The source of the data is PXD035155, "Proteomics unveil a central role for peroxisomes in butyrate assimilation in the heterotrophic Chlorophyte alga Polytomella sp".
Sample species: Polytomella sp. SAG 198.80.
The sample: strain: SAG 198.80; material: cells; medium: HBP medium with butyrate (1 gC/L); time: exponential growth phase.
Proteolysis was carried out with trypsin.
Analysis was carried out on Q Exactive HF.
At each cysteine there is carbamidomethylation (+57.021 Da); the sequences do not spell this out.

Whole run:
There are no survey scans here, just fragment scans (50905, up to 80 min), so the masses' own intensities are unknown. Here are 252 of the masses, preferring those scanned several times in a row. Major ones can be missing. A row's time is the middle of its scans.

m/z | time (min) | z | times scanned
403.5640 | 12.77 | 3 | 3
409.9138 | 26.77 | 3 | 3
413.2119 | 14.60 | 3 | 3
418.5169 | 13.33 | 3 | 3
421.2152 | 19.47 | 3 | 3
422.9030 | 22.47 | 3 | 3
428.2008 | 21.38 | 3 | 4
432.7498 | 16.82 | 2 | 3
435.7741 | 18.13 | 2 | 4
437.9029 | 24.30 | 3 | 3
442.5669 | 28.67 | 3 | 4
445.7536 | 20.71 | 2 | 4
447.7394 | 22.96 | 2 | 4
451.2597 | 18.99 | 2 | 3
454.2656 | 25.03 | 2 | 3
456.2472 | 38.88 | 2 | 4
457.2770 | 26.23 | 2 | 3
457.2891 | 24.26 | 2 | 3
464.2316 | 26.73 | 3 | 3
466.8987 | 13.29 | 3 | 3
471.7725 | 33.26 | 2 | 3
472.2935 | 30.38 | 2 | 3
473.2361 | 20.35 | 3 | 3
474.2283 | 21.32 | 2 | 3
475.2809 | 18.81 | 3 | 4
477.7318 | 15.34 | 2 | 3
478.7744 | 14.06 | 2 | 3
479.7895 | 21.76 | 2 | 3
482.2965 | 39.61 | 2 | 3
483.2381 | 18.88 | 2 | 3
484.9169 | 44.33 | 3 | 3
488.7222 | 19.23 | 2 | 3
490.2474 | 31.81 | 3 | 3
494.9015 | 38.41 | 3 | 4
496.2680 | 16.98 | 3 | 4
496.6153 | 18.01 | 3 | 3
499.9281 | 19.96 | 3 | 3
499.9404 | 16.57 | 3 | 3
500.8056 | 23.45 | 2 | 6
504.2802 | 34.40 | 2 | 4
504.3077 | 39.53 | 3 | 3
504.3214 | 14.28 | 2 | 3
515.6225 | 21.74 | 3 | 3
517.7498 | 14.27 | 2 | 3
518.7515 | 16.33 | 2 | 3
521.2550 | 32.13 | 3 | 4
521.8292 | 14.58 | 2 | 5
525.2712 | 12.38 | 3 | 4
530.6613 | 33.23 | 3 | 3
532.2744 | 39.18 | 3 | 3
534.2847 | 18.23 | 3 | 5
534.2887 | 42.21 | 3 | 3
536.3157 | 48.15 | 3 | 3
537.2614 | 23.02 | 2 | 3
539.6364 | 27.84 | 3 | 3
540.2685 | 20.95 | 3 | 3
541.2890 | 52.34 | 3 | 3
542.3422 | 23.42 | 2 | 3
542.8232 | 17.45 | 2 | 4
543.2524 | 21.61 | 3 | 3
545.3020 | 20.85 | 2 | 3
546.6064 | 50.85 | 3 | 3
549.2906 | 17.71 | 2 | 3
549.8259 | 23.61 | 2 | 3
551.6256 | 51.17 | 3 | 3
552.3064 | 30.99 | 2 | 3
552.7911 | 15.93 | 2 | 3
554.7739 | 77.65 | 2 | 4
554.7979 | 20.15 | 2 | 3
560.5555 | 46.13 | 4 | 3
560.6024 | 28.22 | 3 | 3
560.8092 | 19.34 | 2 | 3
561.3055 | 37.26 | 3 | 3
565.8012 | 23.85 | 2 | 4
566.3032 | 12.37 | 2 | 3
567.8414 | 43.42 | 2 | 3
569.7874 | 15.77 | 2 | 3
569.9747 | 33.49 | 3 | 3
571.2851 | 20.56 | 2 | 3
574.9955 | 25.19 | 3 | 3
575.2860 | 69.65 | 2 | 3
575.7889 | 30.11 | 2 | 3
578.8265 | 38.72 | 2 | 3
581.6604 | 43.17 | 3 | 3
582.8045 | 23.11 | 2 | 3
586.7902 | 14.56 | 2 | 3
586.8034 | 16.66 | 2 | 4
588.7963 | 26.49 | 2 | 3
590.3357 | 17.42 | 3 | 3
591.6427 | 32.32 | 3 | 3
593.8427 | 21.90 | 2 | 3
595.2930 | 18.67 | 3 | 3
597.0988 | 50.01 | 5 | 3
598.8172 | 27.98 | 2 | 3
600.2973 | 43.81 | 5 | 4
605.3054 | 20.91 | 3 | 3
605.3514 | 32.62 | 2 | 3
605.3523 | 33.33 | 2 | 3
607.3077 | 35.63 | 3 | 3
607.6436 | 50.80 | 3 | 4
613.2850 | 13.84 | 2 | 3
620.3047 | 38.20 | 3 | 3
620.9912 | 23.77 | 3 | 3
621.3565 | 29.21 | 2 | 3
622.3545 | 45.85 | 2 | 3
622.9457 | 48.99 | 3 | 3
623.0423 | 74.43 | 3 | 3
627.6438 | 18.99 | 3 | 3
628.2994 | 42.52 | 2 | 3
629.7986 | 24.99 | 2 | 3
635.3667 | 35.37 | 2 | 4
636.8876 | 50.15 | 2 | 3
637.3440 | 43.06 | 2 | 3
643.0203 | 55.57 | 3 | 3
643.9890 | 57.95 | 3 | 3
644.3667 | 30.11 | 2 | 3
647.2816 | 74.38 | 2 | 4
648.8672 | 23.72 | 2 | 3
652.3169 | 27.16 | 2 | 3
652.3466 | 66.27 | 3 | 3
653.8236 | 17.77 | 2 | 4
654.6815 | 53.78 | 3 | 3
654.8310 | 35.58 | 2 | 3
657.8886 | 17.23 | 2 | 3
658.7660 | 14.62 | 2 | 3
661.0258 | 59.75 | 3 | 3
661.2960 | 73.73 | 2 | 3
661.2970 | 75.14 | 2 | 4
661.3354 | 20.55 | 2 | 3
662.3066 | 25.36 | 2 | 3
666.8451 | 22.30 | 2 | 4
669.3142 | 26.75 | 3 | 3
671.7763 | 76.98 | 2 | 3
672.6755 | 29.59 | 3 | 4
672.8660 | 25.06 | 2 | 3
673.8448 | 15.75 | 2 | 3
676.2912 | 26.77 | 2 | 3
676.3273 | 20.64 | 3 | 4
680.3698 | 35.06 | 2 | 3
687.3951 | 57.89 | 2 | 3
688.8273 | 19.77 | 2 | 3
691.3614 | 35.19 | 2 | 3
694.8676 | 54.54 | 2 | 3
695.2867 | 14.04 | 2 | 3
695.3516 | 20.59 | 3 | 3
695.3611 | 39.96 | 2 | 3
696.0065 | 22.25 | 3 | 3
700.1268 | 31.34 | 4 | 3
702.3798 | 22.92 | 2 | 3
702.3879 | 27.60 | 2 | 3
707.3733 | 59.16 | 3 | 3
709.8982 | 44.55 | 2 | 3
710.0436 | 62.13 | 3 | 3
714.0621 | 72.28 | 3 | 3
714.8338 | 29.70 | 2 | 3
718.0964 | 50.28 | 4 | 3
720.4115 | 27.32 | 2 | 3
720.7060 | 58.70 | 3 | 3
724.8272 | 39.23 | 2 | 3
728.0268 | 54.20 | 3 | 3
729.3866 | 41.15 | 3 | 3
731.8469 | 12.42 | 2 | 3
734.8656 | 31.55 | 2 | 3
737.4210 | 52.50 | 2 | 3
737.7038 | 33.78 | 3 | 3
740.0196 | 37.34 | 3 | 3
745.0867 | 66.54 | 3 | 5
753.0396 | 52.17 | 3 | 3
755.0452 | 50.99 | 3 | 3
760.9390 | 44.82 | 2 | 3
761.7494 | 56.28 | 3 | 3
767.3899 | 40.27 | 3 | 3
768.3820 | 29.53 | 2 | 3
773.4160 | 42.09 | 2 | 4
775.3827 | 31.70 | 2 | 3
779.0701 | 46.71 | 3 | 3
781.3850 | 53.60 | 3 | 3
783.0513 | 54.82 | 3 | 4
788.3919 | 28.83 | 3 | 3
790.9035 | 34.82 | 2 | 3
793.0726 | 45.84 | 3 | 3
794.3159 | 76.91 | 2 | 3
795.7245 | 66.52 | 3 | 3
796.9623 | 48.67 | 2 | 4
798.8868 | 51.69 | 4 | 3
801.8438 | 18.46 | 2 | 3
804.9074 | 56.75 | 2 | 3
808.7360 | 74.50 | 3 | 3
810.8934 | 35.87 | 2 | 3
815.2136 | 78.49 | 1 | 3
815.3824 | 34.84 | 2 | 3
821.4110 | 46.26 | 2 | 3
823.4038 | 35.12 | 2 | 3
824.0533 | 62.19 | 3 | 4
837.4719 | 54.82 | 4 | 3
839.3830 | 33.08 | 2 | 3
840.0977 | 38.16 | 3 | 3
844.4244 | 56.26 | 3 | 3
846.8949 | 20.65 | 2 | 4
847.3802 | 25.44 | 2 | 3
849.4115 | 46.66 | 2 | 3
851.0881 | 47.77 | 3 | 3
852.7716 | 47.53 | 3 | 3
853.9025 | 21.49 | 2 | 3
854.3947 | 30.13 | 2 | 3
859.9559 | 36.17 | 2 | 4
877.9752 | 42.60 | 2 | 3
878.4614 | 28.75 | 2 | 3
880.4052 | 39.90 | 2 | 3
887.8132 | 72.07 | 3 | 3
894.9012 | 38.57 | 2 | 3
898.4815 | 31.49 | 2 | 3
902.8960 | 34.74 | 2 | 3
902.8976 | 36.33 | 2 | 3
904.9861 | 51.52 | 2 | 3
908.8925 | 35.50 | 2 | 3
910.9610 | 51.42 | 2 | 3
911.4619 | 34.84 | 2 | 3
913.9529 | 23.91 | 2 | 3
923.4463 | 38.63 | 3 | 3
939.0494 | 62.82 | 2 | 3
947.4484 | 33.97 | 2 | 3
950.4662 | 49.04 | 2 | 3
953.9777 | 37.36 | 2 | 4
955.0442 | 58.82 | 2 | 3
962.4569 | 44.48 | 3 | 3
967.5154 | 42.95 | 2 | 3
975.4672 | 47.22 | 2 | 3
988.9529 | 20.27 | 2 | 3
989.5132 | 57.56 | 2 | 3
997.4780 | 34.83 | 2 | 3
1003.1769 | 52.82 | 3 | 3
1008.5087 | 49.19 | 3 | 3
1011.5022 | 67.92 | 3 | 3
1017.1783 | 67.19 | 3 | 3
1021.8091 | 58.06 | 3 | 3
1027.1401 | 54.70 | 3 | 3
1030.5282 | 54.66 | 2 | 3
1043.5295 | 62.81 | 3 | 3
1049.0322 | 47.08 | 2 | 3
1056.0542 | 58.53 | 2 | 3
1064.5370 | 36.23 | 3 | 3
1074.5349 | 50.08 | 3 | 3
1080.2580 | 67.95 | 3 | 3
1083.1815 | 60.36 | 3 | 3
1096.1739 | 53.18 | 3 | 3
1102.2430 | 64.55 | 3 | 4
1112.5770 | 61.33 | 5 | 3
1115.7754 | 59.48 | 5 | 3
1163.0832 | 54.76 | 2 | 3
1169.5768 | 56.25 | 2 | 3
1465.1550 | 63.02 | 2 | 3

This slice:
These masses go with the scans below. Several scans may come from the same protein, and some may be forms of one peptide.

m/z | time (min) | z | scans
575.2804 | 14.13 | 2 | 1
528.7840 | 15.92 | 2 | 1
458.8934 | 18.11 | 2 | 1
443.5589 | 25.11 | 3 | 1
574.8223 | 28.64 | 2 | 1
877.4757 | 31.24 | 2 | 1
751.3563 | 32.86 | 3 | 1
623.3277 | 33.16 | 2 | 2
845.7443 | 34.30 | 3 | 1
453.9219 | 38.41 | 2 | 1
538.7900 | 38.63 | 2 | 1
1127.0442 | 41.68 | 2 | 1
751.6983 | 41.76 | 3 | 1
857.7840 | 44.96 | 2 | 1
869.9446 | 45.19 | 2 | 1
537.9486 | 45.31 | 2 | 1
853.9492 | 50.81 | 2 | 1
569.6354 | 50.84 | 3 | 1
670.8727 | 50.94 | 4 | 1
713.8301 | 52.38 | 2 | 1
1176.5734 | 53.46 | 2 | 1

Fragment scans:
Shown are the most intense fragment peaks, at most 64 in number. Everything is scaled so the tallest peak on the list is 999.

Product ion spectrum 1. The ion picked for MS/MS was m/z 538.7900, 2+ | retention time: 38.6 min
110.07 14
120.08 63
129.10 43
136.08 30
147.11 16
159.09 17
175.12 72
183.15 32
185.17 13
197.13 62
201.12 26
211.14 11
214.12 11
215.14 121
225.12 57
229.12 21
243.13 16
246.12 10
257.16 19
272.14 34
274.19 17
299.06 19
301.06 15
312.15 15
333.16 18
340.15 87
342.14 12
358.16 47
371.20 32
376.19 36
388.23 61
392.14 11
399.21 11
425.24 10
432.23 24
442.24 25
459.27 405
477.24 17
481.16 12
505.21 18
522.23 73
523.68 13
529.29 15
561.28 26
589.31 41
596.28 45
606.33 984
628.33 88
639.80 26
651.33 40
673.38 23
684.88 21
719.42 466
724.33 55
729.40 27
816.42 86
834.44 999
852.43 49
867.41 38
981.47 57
Suggested sequence: ELDLFANVR [0.90]
Ions assigned:
- 175.12: y1 +R
- 274.19: y2 +V
- 388.23: y3 +N
- 459.27: y4 +A
- 606.33: y5 +F
- 719.42: y6 +L
- 834.44: y7 +D
- 243.13: b2 +EL
- 358.16: b3 +D
- 257.16: y2-NH3
- 371.20: y3-NH3
- 442.24: y4-NH3
- 589.31: y5-NH3
- 225.12: b2-H2O
- 340.15: b3-H2O
- 215.14: a2
- 201.12: int LD-CO
- 214.12: int NV
- 229.12: int LD
- 333.16: int FAN
- 120.08: immonium F

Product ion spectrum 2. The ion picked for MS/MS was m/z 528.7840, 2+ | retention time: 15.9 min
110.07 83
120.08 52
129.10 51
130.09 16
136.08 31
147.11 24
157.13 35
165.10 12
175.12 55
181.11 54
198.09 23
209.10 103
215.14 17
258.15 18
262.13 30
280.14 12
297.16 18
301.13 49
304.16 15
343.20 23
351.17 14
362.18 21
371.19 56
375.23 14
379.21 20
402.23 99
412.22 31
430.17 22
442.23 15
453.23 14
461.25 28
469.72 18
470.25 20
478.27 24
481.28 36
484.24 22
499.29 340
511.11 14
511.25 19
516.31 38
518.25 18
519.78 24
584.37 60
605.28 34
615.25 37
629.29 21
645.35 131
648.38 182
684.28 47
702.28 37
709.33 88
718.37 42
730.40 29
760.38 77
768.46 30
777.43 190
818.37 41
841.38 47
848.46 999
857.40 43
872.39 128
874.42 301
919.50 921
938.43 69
Suggested sequence: HAAEGLVGFR [0.99]
Ions assigned:
- 175.12: y1 +R
- 379.21: y3 +GF
- 478.27: y4 +V
- 648.38: y6 +GL
- 777.43: y7 +E
- 848.46: y8 +A
- 919.50: y9 +A
- 209.10: b2 +HA
- 280.14: b3 +A
- 362.18: y3-NH3
- 461.25: y4-NH3
- 262.13: b3-H2O
- 181.11: a2
- 519.78: prec-H2O 2+
- 304.16: int VGF
- 371.19: int AEGL
- 110.07: immonium H
- 120.08: immonium F

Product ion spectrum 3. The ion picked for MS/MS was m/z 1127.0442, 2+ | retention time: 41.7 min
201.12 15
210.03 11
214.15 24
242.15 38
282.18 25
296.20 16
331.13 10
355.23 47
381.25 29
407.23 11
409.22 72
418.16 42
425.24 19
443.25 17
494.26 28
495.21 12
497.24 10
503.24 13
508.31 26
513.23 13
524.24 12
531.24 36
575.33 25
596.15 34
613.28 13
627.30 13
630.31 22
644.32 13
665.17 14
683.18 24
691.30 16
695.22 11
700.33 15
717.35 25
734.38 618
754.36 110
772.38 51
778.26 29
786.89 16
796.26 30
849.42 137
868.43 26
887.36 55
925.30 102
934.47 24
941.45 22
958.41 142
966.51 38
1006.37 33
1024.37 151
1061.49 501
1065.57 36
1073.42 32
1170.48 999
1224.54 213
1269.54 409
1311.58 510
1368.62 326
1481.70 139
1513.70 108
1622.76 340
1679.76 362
Suggested sequence: LSIEQ[+0.9840]GPTLSYPDDPIDAYR with an M+2 precursor [0.50]; else LSIEQGPTLSYPDDPIDAYR with an M+3 precursor [0.40]
Either deamidation, or the instrument picked a heavier isotope.
Ions assigned (first sequence):
- 409.22: y3 +AYR
- 524.24: y4 +D
- 734.38: y6 +PI
- 849.42: y7 +D
- 1061.49: y9 +PD
- 1224.54: y10 +Y
- 1311.58: y11 +S
- 1622.76: y14 +PTL
- 1679.76: y15 +G
- 201.12: b2 +LS
- 443.25: b4 +IE
- 717.35: y6-NH3
- 754.36: y13-H2O 2+
- 296.20: b3-H2O
- 425.24: b4-H2O

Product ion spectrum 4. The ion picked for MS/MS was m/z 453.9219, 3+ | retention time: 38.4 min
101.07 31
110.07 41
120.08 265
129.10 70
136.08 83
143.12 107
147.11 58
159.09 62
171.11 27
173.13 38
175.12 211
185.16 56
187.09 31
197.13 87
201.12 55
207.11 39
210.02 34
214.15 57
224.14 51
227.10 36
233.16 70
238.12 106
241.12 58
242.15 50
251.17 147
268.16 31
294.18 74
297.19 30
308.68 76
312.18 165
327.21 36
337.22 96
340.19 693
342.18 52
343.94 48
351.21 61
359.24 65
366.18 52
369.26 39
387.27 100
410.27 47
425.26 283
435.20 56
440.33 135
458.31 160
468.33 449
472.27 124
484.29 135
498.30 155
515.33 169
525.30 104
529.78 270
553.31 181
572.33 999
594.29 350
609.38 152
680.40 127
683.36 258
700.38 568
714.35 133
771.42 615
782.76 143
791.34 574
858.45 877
Suggested sequence: QLLFSAQFLHR [0.99]
Ions assigned:
- 175.12: y1 +R
- 312.18: y2 +H
- 425.26: y3 +L
- 572.33: y4 +F
- 700.38: y5 +Q
- 771.42: y6 +A
- 858.45: y7 +S
- 242.15: b2 +QL
- 683.36: y5-NH3
- 342.18: y5-NH3 2+
- 224.14: b2-H2O
- 337.22: b3-H2O
- 484.29: b4-H2O
- 101.07: a1
- 214.15: a2
- 110.07: immonium H
- 120.08: immonium F

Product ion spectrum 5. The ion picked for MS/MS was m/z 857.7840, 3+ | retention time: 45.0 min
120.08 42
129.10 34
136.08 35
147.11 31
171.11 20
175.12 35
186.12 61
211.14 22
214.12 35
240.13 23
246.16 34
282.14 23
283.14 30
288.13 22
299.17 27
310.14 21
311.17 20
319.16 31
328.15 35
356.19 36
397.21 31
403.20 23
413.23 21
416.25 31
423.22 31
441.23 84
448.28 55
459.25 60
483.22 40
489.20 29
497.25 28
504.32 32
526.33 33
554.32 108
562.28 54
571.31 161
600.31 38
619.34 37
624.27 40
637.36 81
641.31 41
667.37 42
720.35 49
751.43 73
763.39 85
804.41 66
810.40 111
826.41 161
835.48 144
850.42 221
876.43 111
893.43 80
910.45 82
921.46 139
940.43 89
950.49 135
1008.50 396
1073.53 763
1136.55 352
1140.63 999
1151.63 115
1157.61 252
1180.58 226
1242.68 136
Suggested sequence: NVPVPETLIPTTTAQSASWETTVK with an M+1 precursor [0.90]
Ions assigned:
- 147.11: y1 +K
- 448.28: y4 +TTV
- 763.39: y6 +WE
- 850.42: y7 +S
- 921.46: y8 +A
- 1008.50: y9 +S
- 1136.55: y10 +Q
- 804.41: y15 2+
- 214.12: b2 +NV
- 311.17: b3 +P
- 129.10: y1-H2O
- 720.35: b7-NH3
- 186.12: a2
- 310.14: int PET-H2O
- 328.15: int PET
- 423.22: int PVPE
- 441.23: int PETL
- 554.32: int PETLI

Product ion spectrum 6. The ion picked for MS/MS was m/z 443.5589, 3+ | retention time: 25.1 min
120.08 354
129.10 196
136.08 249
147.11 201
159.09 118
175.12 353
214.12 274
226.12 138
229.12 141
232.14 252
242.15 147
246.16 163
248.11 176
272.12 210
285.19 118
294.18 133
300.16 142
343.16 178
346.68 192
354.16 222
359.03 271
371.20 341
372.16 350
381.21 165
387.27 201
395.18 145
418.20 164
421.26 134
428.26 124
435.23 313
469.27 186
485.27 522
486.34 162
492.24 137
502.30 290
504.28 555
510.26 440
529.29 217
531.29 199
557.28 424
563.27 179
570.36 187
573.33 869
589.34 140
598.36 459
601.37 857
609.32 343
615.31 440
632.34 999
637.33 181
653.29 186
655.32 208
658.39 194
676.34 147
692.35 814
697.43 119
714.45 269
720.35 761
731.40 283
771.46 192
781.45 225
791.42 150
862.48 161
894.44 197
Suggested sequence: VRDWYVESFK [0.99]
Ions assigned:
- 147.11: y1 +K
- 294.18: y2 +F
- 381.21: y3 +S
- 510.26: y4 +E
- 609.32: y5 +V
- 371.20: b3 +VRD
- 557.28: b4 +W
- 720.35: b5 +Y
- 129.10: y1-H2O
- 492.24: y4-H2O
- 120.08: b2-NH3 2+
- 529.29: a4
- 692.35: a5
- 136.08: immonium Y
- 159.09: immonium W
Apparently also in the isolation window: KGADILVQSLER (3+, m/z 443.59): y1 175.12, b5 485.27, y4 504.28, b6 598.36, y5 632.34, b7 697.43, y6 731.40

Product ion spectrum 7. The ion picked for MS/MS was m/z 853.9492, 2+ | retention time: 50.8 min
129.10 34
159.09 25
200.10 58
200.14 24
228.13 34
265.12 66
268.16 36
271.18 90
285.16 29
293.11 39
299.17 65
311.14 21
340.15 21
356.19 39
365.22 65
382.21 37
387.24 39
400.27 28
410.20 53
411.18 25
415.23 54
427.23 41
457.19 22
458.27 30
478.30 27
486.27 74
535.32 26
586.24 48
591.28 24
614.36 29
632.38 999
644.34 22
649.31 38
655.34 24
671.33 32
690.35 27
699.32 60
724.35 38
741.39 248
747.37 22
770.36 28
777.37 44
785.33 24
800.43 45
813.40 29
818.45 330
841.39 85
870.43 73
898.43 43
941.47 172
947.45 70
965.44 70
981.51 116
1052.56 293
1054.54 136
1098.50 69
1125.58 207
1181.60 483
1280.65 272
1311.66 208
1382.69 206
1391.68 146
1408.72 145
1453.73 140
Suggested sequence: AAGVQVEAYWPGLFAK [0.99]
Ions assigned:
- 365.22: y3 +FAK
- 478.30: y4 +L
- 535.32: y5 +G
- 632.38: y6 +P
- 818.45: y7 +W
- 981.51: y8 +Y
- 1052.56: y9 +A
- 1181.60: y10 +E
- 1408.72: y12 +QV
- 200.10: b3 +AAG
- 299.17: b4 +V
- 427.23: b5 +Q
- 655.34: b7 +VE
- 129.10: y1-H2O
- 200.14: y2-H2O
- 271.18: a4
- 228.13: int VQ
- 268.16: int PGL
- 285.16: int GVQ
- 356.19: int AGVQ
- 415.23: int PGLF
- 486.27: int PGLFA
- 159.09: immonium W

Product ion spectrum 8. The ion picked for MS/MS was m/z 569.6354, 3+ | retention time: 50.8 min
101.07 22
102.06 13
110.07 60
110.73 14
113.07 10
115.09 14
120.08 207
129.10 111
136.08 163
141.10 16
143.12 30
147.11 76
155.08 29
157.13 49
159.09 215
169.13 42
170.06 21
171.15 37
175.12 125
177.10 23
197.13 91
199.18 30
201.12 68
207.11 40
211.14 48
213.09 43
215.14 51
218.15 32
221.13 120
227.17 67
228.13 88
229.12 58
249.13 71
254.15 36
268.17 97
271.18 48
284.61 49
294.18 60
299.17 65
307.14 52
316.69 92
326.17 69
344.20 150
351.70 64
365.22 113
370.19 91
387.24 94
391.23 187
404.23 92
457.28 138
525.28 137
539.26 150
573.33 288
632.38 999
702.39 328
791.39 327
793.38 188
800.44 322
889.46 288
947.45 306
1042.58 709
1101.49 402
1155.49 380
Same neutral mass as scan 7, in a different charge state and at about the same time. Shared peaks include scan 7's b4, y3 and y6.
Suggested sequence: AAGVQVEAYWPGLFAK [0.90]
Ions assigned:
- 147.11: y1 +K
- 218.15: y2 +A
- 365.22: y3 +F
- 268.17: y5 2+ +GL
- 632.38: y6 +P
- 316.69: y6 2+
- 299.17: b4
- 129.10: y1-H2O
- 201.12: y2-NH3
- 115.09: a2
- 271.18: a4
- 228.13: int AGV
- 101.07: immonium Q
- 102.06: immonium E
- 120.08: immonium F
- 136.08: immonium Y
- 159.09: immonium W

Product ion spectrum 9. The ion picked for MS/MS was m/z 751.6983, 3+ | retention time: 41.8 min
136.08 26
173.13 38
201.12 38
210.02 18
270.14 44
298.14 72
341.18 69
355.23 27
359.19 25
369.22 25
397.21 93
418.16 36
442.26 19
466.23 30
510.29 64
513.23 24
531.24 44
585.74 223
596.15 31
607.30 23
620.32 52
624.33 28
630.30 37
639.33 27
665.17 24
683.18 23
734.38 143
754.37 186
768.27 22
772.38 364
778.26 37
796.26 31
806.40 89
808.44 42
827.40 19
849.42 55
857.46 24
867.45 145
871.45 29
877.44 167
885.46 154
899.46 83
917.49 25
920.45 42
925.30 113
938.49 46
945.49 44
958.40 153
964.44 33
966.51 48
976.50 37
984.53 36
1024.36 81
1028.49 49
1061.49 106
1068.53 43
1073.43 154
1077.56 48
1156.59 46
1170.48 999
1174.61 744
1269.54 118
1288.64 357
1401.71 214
Suggested sequence: unknown

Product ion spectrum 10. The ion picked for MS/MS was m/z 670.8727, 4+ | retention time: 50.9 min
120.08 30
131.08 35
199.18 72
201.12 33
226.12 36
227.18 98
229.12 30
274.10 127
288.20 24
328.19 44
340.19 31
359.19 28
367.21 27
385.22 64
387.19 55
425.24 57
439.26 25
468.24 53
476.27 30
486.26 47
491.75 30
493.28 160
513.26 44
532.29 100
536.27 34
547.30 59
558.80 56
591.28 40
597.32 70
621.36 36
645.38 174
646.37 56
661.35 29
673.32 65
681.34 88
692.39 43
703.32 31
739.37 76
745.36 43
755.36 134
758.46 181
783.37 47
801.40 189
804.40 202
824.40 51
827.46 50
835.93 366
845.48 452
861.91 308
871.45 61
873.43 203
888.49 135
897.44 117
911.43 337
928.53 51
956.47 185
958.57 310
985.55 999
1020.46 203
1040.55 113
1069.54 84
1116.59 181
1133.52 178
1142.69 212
Suggested sequence: SADLVVQGTKPNEQAALLSILFHTK [0.90]
Ions assigned:
- 385.22: y3 +HTK
- 532.29: y4 +F
- 645.38: y5 +L
- 758.46: y6 +I
- 845.48: y7 +S
- 958.57: y8 +L
- 1142.69: y10 +AL
- 274.10: b3 +SAD
- 387.19: b4 +L
- 486.26: b5 +V
- 871.45: b9
- 367.21: y3-H2O
- 827.46: y7-H2O
- 468.24: b5-H2O
- 597.32: b12-NH3 2+
- 661.35: b13-H2O 2+
- 131.08: a2
- 359.19: a4
- 328.19: int DLV
- 120.08: immonium F

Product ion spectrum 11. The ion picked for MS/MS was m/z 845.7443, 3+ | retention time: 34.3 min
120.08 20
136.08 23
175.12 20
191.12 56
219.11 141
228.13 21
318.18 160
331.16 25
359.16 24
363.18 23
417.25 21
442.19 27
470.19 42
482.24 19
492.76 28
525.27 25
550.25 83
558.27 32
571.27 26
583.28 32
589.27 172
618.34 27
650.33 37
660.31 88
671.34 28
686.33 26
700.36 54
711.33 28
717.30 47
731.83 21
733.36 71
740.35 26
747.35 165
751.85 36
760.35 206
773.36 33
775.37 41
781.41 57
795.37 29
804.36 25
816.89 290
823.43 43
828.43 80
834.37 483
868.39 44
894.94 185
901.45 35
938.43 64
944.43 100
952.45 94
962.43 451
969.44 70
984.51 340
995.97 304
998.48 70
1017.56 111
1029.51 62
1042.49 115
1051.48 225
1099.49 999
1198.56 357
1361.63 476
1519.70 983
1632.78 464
Suggested sequence: AFVVQSDGVIGTYVHQSSAPEMGR [0.99]
Ions assigned:
- 175.12: y1 +R
- 363.18: y3 +MG
- 589.27: y5 +PE
- 660.31: y6 +A
- 747.35: y7 +S
- 834.37: y8 +S
- 962.43: y9 +Q
- 1099.49: y10 +H
- 550.25: y10 2+
- 1198.56: y11 +V
- 1361.63: y12 +Y
- 731.83: y13 2+ +T
- 1519.70: y14 +G
- 760.35: y14 2+
- 1632.78: y15 +I
- 816.89: y15 2+
- 952.45: y18 2+ +DGV
- 995.97: y19 2+ +S
- 219.11: b2 +AF
- 318.18: b3 +V
- 417.25: b4 +V
- 894.94: b17 2+
- 571.27: y5-H2O
- 944.43: y9-H2O
- 751.85: y14-NH3 2+
- 1051.48: y20-NH3 2+
- 191.12: a2
- 228.13: int VQ
- 359.16: int SDGV
- 120.08: immonium F
- 136.08: immonium Y

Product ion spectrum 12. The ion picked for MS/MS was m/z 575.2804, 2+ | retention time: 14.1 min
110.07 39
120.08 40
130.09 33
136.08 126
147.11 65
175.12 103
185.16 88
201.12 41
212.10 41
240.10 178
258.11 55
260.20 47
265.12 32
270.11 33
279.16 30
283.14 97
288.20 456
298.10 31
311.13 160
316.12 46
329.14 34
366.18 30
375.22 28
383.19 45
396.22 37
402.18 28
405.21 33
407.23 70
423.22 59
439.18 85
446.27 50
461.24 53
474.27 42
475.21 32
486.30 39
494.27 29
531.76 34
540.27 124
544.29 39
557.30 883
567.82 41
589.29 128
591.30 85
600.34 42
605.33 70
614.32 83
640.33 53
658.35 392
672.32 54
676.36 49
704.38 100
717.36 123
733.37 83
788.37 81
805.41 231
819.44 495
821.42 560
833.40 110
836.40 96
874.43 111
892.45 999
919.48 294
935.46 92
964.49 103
Suggested sequence: EQAYTPGDLR [0.99]
Ions assigned:
- 175.12: y1 +R
- 288.20: y2 +L
- 557.30: y5 +PGD
- 279.16: y5 2+
- 658.35: y6 +T
- 821.42: y7 +Y
- 892.45: y8 +A
- 258.11: b2 +EQ
- 329.14: b3 +A
- 540.27: y5-NH3
- 240.10: b2-H2O
- 311.13: b3-H2O
- 265.12: int YT
- 270.11: int PGD
- 383.19: int PGDL
- 136.08: immonium Y

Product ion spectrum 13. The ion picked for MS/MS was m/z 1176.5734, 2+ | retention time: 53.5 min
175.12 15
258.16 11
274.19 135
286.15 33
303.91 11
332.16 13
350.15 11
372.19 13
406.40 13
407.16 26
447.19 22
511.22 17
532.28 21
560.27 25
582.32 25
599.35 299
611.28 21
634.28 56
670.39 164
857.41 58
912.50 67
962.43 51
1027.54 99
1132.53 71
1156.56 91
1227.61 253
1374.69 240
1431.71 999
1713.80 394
Suggested sequence: VWYQDNLGFAEDELAPIDVR with an M+2 precursor [0.98]
Ions assigned:
- 175.12: y1 +R
- 274.19: y2 +V
- 599.35: y5 +PID
- 670.39: y6 +A
- 1027.54: y9 +DEL
- 1227.61: y11 +AE
- 1374.69: y12 +F
- 1431.71: y13 +G
- 286.15: b2 +VW
- 372.19: y3-NH3
- 582.32: y5-NH3
- 258.16: a2
- 350.15: int WY
- 407.16: int YQD

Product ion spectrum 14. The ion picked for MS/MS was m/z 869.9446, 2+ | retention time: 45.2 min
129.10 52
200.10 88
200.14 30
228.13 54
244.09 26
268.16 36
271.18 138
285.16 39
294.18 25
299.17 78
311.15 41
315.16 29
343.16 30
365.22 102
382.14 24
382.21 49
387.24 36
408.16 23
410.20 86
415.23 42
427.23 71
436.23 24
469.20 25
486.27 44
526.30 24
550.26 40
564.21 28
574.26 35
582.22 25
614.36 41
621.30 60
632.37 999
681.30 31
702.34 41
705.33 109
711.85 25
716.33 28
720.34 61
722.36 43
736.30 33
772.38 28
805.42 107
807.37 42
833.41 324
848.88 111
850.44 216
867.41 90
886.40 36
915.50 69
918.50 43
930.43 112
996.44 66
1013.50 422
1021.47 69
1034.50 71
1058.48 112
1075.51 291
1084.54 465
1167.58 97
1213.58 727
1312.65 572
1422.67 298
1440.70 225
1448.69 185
Relative to scan 8, this peptide measures about 31.99 Da heavier. The peaks in common include scan 8's b4, y3 and y6.
Suggested sequence: AAGVQVEAYW[+31.9898]PGLFAK [0.90]
Ions assigned:
- 365.22: y3 +FAK
- 632.37: y6 +PGL
- 850.44: y7 +W[+31.9898]
- 1013.50: y8 +Y
- 1084.54: y9 +A
- 1213.58: y10 +E
- 1312.65: y11 +V
- 1440.70: y12 +Q
- 200.10: b3 +AAG
- 299.17: b4 +V
- 427.23: b5 +Q
- 526.30: b6 +V
- 129.10: y1-H2O
- 200.14: y2-H2O
- 833.41: y7-NH3
- 711.85: y12-H2O 2+
- 410.20: b5-NH3
- 271.18: a4
- 228.13: int VQ
- 268.16: int PGL
- 285.16: int GVQ
- 382.14: int YW[+31.9898]
- 415.23: int PGLF
- 486.27: int PGLFA
- 582.22: int EAYW[+31.9898]

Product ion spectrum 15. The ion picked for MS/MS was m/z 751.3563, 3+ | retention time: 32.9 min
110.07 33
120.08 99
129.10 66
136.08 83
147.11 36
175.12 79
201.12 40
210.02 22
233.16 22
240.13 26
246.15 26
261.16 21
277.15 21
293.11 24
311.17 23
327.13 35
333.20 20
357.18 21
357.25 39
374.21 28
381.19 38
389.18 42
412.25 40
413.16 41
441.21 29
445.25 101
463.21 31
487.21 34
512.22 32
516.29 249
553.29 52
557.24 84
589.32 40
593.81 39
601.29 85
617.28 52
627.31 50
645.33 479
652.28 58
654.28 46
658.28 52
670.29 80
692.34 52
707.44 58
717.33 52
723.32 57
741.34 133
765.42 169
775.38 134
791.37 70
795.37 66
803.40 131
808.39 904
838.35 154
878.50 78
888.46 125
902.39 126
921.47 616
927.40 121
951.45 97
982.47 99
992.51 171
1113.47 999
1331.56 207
Suggested sequence: KEPEADAADADFALYEAAQAR [0.99]
Ions assigned:
- 175.12: y1 +R
- 246.15: y2 +A
- 374.21: y3 +Q
- 445.25: y4 +A
- 516.29: y5 +A
- 645.33: y6 +E
- 808.39: y7 +Y
- 921.47: y8 +L
- 992.51: y9 +A
- 741.34: b7
- 927.40: b9 +AD
- 1113.47: b11 +AD
- 557.24: b11 2+
- 1331.56: b13 +FA
- 357.18: y3-NH3
- 627.31: y6-H2O
- 791.37: y7-NH3
- 240.13: b2-H2O
- 723.32: b7-H2O
- 795.37: b15-H2O 2+
- 277.15: int LY
- 293.11: int YE
- 413.16: int PEAD
- 120.08: immonium F
- 136.08: immonium Y

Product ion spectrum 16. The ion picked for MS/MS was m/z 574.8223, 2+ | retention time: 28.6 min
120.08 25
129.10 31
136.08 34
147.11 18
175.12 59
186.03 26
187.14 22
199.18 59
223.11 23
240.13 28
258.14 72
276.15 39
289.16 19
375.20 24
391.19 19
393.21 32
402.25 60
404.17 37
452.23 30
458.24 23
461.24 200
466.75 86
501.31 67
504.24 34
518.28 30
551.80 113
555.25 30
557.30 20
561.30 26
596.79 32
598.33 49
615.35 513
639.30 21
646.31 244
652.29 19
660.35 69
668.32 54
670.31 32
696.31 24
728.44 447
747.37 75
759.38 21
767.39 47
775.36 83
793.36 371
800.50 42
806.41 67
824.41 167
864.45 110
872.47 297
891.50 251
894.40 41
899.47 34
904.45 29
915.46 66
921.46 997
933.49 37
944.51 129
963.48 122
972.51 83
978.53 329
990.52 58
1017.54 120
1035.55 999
Suggested sequence: IGSYINVLNR [0.99]
Ions assigned:
- 175.12: y1 +R
- 289.16: y2 +N
- 402.25: y3 +L
- 501.31: y4 +V
- 615.35: y5 +N
- 728.44: y6 +I
- 891.50: y7 +Y
- 978.53: y8 +S
- 1035.55: y9 +G
- 518.28: y9 2+
- 258.14: b3 +IGS
- 598.33: y5-NH3
- 1017.54: y9-H2O
- 240.13: b3-H2O
- 136.08: immonium Y

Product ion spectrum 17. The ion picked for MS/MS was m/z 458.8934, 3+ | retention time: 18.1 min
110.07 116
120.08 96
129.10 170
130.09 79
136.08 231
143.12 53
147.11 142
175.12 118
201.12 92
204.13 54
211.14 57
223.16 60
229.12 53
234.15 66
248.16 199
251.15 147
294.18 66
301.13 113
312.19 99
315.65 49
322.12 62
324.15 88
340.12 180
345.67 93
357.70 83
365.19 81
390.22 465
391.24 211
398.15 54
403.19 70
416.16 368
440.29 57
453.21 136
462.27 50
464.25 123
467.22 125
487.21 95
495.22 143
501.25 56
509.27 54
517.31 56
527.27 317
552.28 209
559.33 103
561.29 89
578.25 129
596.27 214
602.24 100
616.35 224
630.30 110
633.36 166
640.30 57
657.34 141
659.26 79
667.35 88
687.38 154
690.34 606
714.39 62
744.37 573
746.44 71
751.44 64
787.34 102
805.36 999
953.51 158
Suggested sequence: HLEDTYGPAPFK [0.99]
Ions assigned:
- 147.11: y1 +K
- 294.18: y2 +F
- 391.24: y3 +P
- 462.27: y4 +A
- 559.33: y5 +P
- 616.35: y6 +G
- 390.22: y7 2+ +Y
- 251.15: b2 +HL
- 495.22: b4 +ED
- 596.27: b5 +T
- 129.10: y1-H2O
- 130.09: y1-NH3
- 578.25: b5-H2O
- 223.16: a2
- 467.22: a4
- 110.07: immonium H
- 120.08: immonium F
- 136.08: immonium Y

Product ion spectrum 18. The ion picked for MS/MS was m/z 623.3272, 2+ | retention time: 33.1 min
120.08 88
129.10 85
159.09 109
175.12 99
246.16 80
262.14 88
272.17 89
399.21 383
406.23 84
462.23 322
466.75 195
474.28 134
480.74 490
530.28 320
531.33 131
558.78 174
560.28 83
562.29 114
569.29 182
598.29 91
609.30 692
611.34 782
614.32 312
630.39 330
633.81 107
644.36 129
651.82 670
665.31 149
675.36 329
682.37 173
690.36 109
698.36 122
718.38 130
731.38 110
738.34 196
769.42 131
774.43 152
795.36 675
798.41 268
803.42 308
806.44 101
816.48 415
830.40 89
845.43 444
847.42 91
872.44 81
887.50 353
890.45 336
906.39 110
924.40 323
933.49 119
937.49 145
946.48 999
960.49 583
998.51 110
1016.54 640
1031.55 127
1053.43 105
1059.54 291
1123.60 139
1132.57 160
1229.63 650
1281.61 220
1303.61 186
Suggested sequence: IWTYLYSTAK [0.99]
Ions assigned:
- 406.23: y4
- 569.29: y5 +Y
- 682.37: y6 +L
- 845.43: y7 +Y
- 946.48: y8 +T
- 1132.57: y9 +W
- 129.10: y1-H2O
- 272.17: a2
- 614.32: prec-H2O 2+
- 159.09: immonium W

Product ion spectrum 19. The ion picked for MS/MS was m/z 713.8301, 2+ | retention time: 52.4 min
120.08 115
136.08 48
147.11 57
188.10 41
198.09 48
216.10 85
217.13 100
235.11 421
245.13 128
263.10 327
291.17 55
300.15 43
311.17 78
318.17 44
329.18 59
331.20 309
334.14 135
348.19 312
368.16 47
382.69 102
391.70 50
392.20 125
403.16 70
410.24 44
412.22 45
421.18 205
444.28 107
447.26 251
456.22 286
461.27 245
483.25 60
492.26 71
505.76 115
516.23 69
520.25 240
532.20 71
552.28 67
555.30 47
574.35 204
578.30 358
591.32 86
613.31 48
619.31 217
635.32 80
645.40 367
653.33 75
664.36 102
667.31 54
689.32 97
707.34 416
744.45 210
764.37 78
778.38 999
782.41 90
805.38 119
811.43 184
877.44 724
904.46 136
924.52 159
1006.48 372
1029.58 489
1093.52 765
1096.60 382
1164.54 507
Suggested sequence: DFASEVAEMVGGSK [0.99]
Ions assigned:
- 147.11: y1 +K
- 291.17: y3 +GS
- 348.19: y4 +G
- 447.26: y5 +V
- 578.30: y6 +M
- 707.34: y7 +E
- 778.38: y8 +A
- 877.44: y9 +V
- 1006.48: y10 +E
- 1093.52: y11 +S
- 1164.54: y12 +A
- 263.10: b2 +DF
- 334.14: b3 +A
- 403.16: b4-H2O
- 532.20: b5-H2O
- 235.11: a2
- 300.15: int EVA
- 120.08: immonium F

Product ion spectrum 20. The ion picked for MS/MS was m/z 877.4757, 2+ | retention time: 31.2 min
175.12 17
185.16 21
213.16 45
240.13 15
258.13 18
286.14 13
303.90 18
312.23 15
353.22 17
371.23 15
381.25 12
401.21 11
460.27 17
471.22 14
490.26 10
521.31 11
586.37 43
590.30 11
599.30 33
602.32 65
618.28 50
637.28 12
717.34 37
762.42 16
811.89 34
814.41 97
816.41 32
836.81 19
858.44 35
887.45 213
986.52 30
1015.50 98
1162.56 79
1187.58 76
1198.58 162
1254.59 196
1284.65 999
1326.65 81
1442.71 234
Suggested sequence: VLVSAPSNVAVDQLADR [0.99]
Ions assigned:
- 175.12: y1 +R
- 602.32: y5
- 717.34: y6 +D
- 816.41: y7 +V
- 887.45: y8 +A
- 986.52: y9 +V
- 1187.58: y11 +SN
- 1284.65: y12 +P
- 1442.71: y14 +SA
- 213.16: b2 +VL
- 312.23: b3 +V
- 381.25: b4-H2O
- 185.16: a2
- 286.14: int AVD
- 371.23: int LVSA

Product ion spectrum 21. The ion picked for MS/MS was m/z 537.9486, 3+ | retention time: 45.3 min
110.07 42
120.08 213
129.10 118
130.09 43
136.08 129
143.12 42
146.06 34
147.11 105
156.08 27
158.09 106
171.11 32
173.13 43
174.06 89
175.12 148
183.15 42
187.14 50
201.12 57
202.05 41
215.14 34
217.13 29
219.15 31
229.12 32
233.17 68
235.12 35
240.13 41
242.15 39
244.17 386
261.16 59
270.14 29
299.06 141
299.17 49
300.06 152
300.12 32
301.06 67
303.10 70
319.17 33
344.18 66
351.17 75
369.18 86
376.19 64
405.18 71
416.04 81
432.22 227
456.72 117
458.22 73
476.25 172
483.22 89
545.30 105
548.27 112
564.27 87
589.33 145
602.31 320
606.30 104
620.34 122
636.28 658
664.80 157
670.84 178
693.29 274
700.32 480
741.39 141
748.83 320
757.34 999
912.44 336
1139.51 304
Suggested sequence: none found

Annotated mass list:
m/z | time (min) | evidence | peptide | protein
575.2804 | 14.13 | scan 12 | EQAYTPGDLR | EF-hand domain-containing protein (A0A7S0YM00)
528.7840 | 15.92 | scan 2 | HAAEGLVGFR | EFTS
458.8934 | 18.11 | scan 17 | HLEDTYGPAPFK | Uncharacterized protein (A0A7S0UR26)
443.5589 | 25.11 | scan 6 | VRDWYVESFK | Protein-serine/threonine kinase (A0A7S0V6I7)
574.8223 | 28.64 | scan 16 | IGSYINVLNR | EF-hand domain-containing protein (A0A7S0YM00)
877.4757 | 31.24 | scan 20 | VLVSAPSNVAVDQLADR | Upf1 domain-containing protein (A0A7S0YDA7)
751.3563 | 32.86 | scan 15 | KEPEADAADADFALYEAAQAR | Upf1 domain-containing protein (A0A7S0YDA7)
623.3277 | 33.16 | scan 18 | IWTYLYSTAK | Protein-serine/threonine kinase (A0A7S0V6I7)
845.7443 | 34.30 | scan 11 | AFVVQSDGVIGTYVHQSSAPEMGR | EFTS
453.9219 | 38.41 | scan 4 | QLLFSAQFLHR | Protein-serine/threonine kinase (A0A7S0V6I7)
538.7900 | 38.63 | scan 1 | ELDLFANVR | -
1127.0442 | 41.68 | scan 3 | LSIEQ[+0.9840]GPTLSYPDDPIDAYR with an M+2 precursor (uncertain) | EF-hand domain-containing protein (A0A7S0YM00)
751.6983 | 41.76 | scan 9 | no label | -
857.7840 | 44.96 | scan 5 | NVPVPETLIPTTTAQSASWETTVK with an M+1 precursor | EF-hand domain-containing protein (A0A7S0YM00)
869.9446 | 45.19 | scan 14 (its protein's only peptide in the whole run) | AAGVQVEAYW[+31.9898]PGLFAK | 60S acidic ribosomal protein P1 (A0A7S0YPJ6) (rests on one peptide)
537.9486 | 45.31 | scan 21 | no label | -
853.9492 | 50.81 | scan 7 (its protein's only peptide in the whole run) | AAGVQVEAYWPGLFAK | 60S acidic ribosomal protein P1 (A0A7S0YPJ6) (rests on one peptide)
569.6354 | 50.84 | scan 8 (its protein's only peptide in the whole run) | AAGVQVEAYWPGLFAK | 60S acidic ribosomal protein P1 (A0A7S0YPJ6) (rests on one peptide)
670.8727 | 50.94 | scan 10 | SADLVVQGTKPNEQAALLSILFHTK | Uncharacterized protein (A0A7S0UR26)
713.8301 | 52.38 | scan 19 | DFASEVAEMVGGSK | EFTS
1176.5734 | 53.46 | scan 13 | VWYQDNLGFAEDELAPIDVR with an M+2 precursor | EF-hand domain-containing protein (A0A7S0YM00)

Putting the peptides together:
- Scans 2, 11 and 19: 3 peptides of Elongation factor Ts, mitochondrial (EFTS, A0A7S0UP34, Polytomella parva). These scans cover residues 86-95, 180-203 and 341-354 of its 354 residues.
- Scans 3, 5, 12, 13 and 16: 5 peptides of EF-hand domain-containing protein (PPAR00522_LOCUS18351, A0A7S0YM00, Polytomella parva). These scans cover residues 48-71, 183-202, 340-359 and 372-391 of its 633 residues.
- Scans 4, 6 and 18: 3 peptides of Protein-serine/threonine kinase (PPAR00522_LOCUS13645, A0A7S0V6I7, Polytomella parva). These scans cover residues 66-76, 105-114 and 316-325 of its 391 residues.
- Scans 10 and 17: 2 peptides of Uncharacterized protein (PPAR00522_LOCUS2278, A0A7S0UR26, Polytomella parva). These scans cover residues 186-222 of its 225 residues.
- Scans 15 and 20: 2 peptides of Upf1 domain-containing protein (PPAR00522_LOCUS6496, A0A7S0YDA7, Polytomella parva). These scans cover residues 274-294 and 555-571 of its 1252 residues.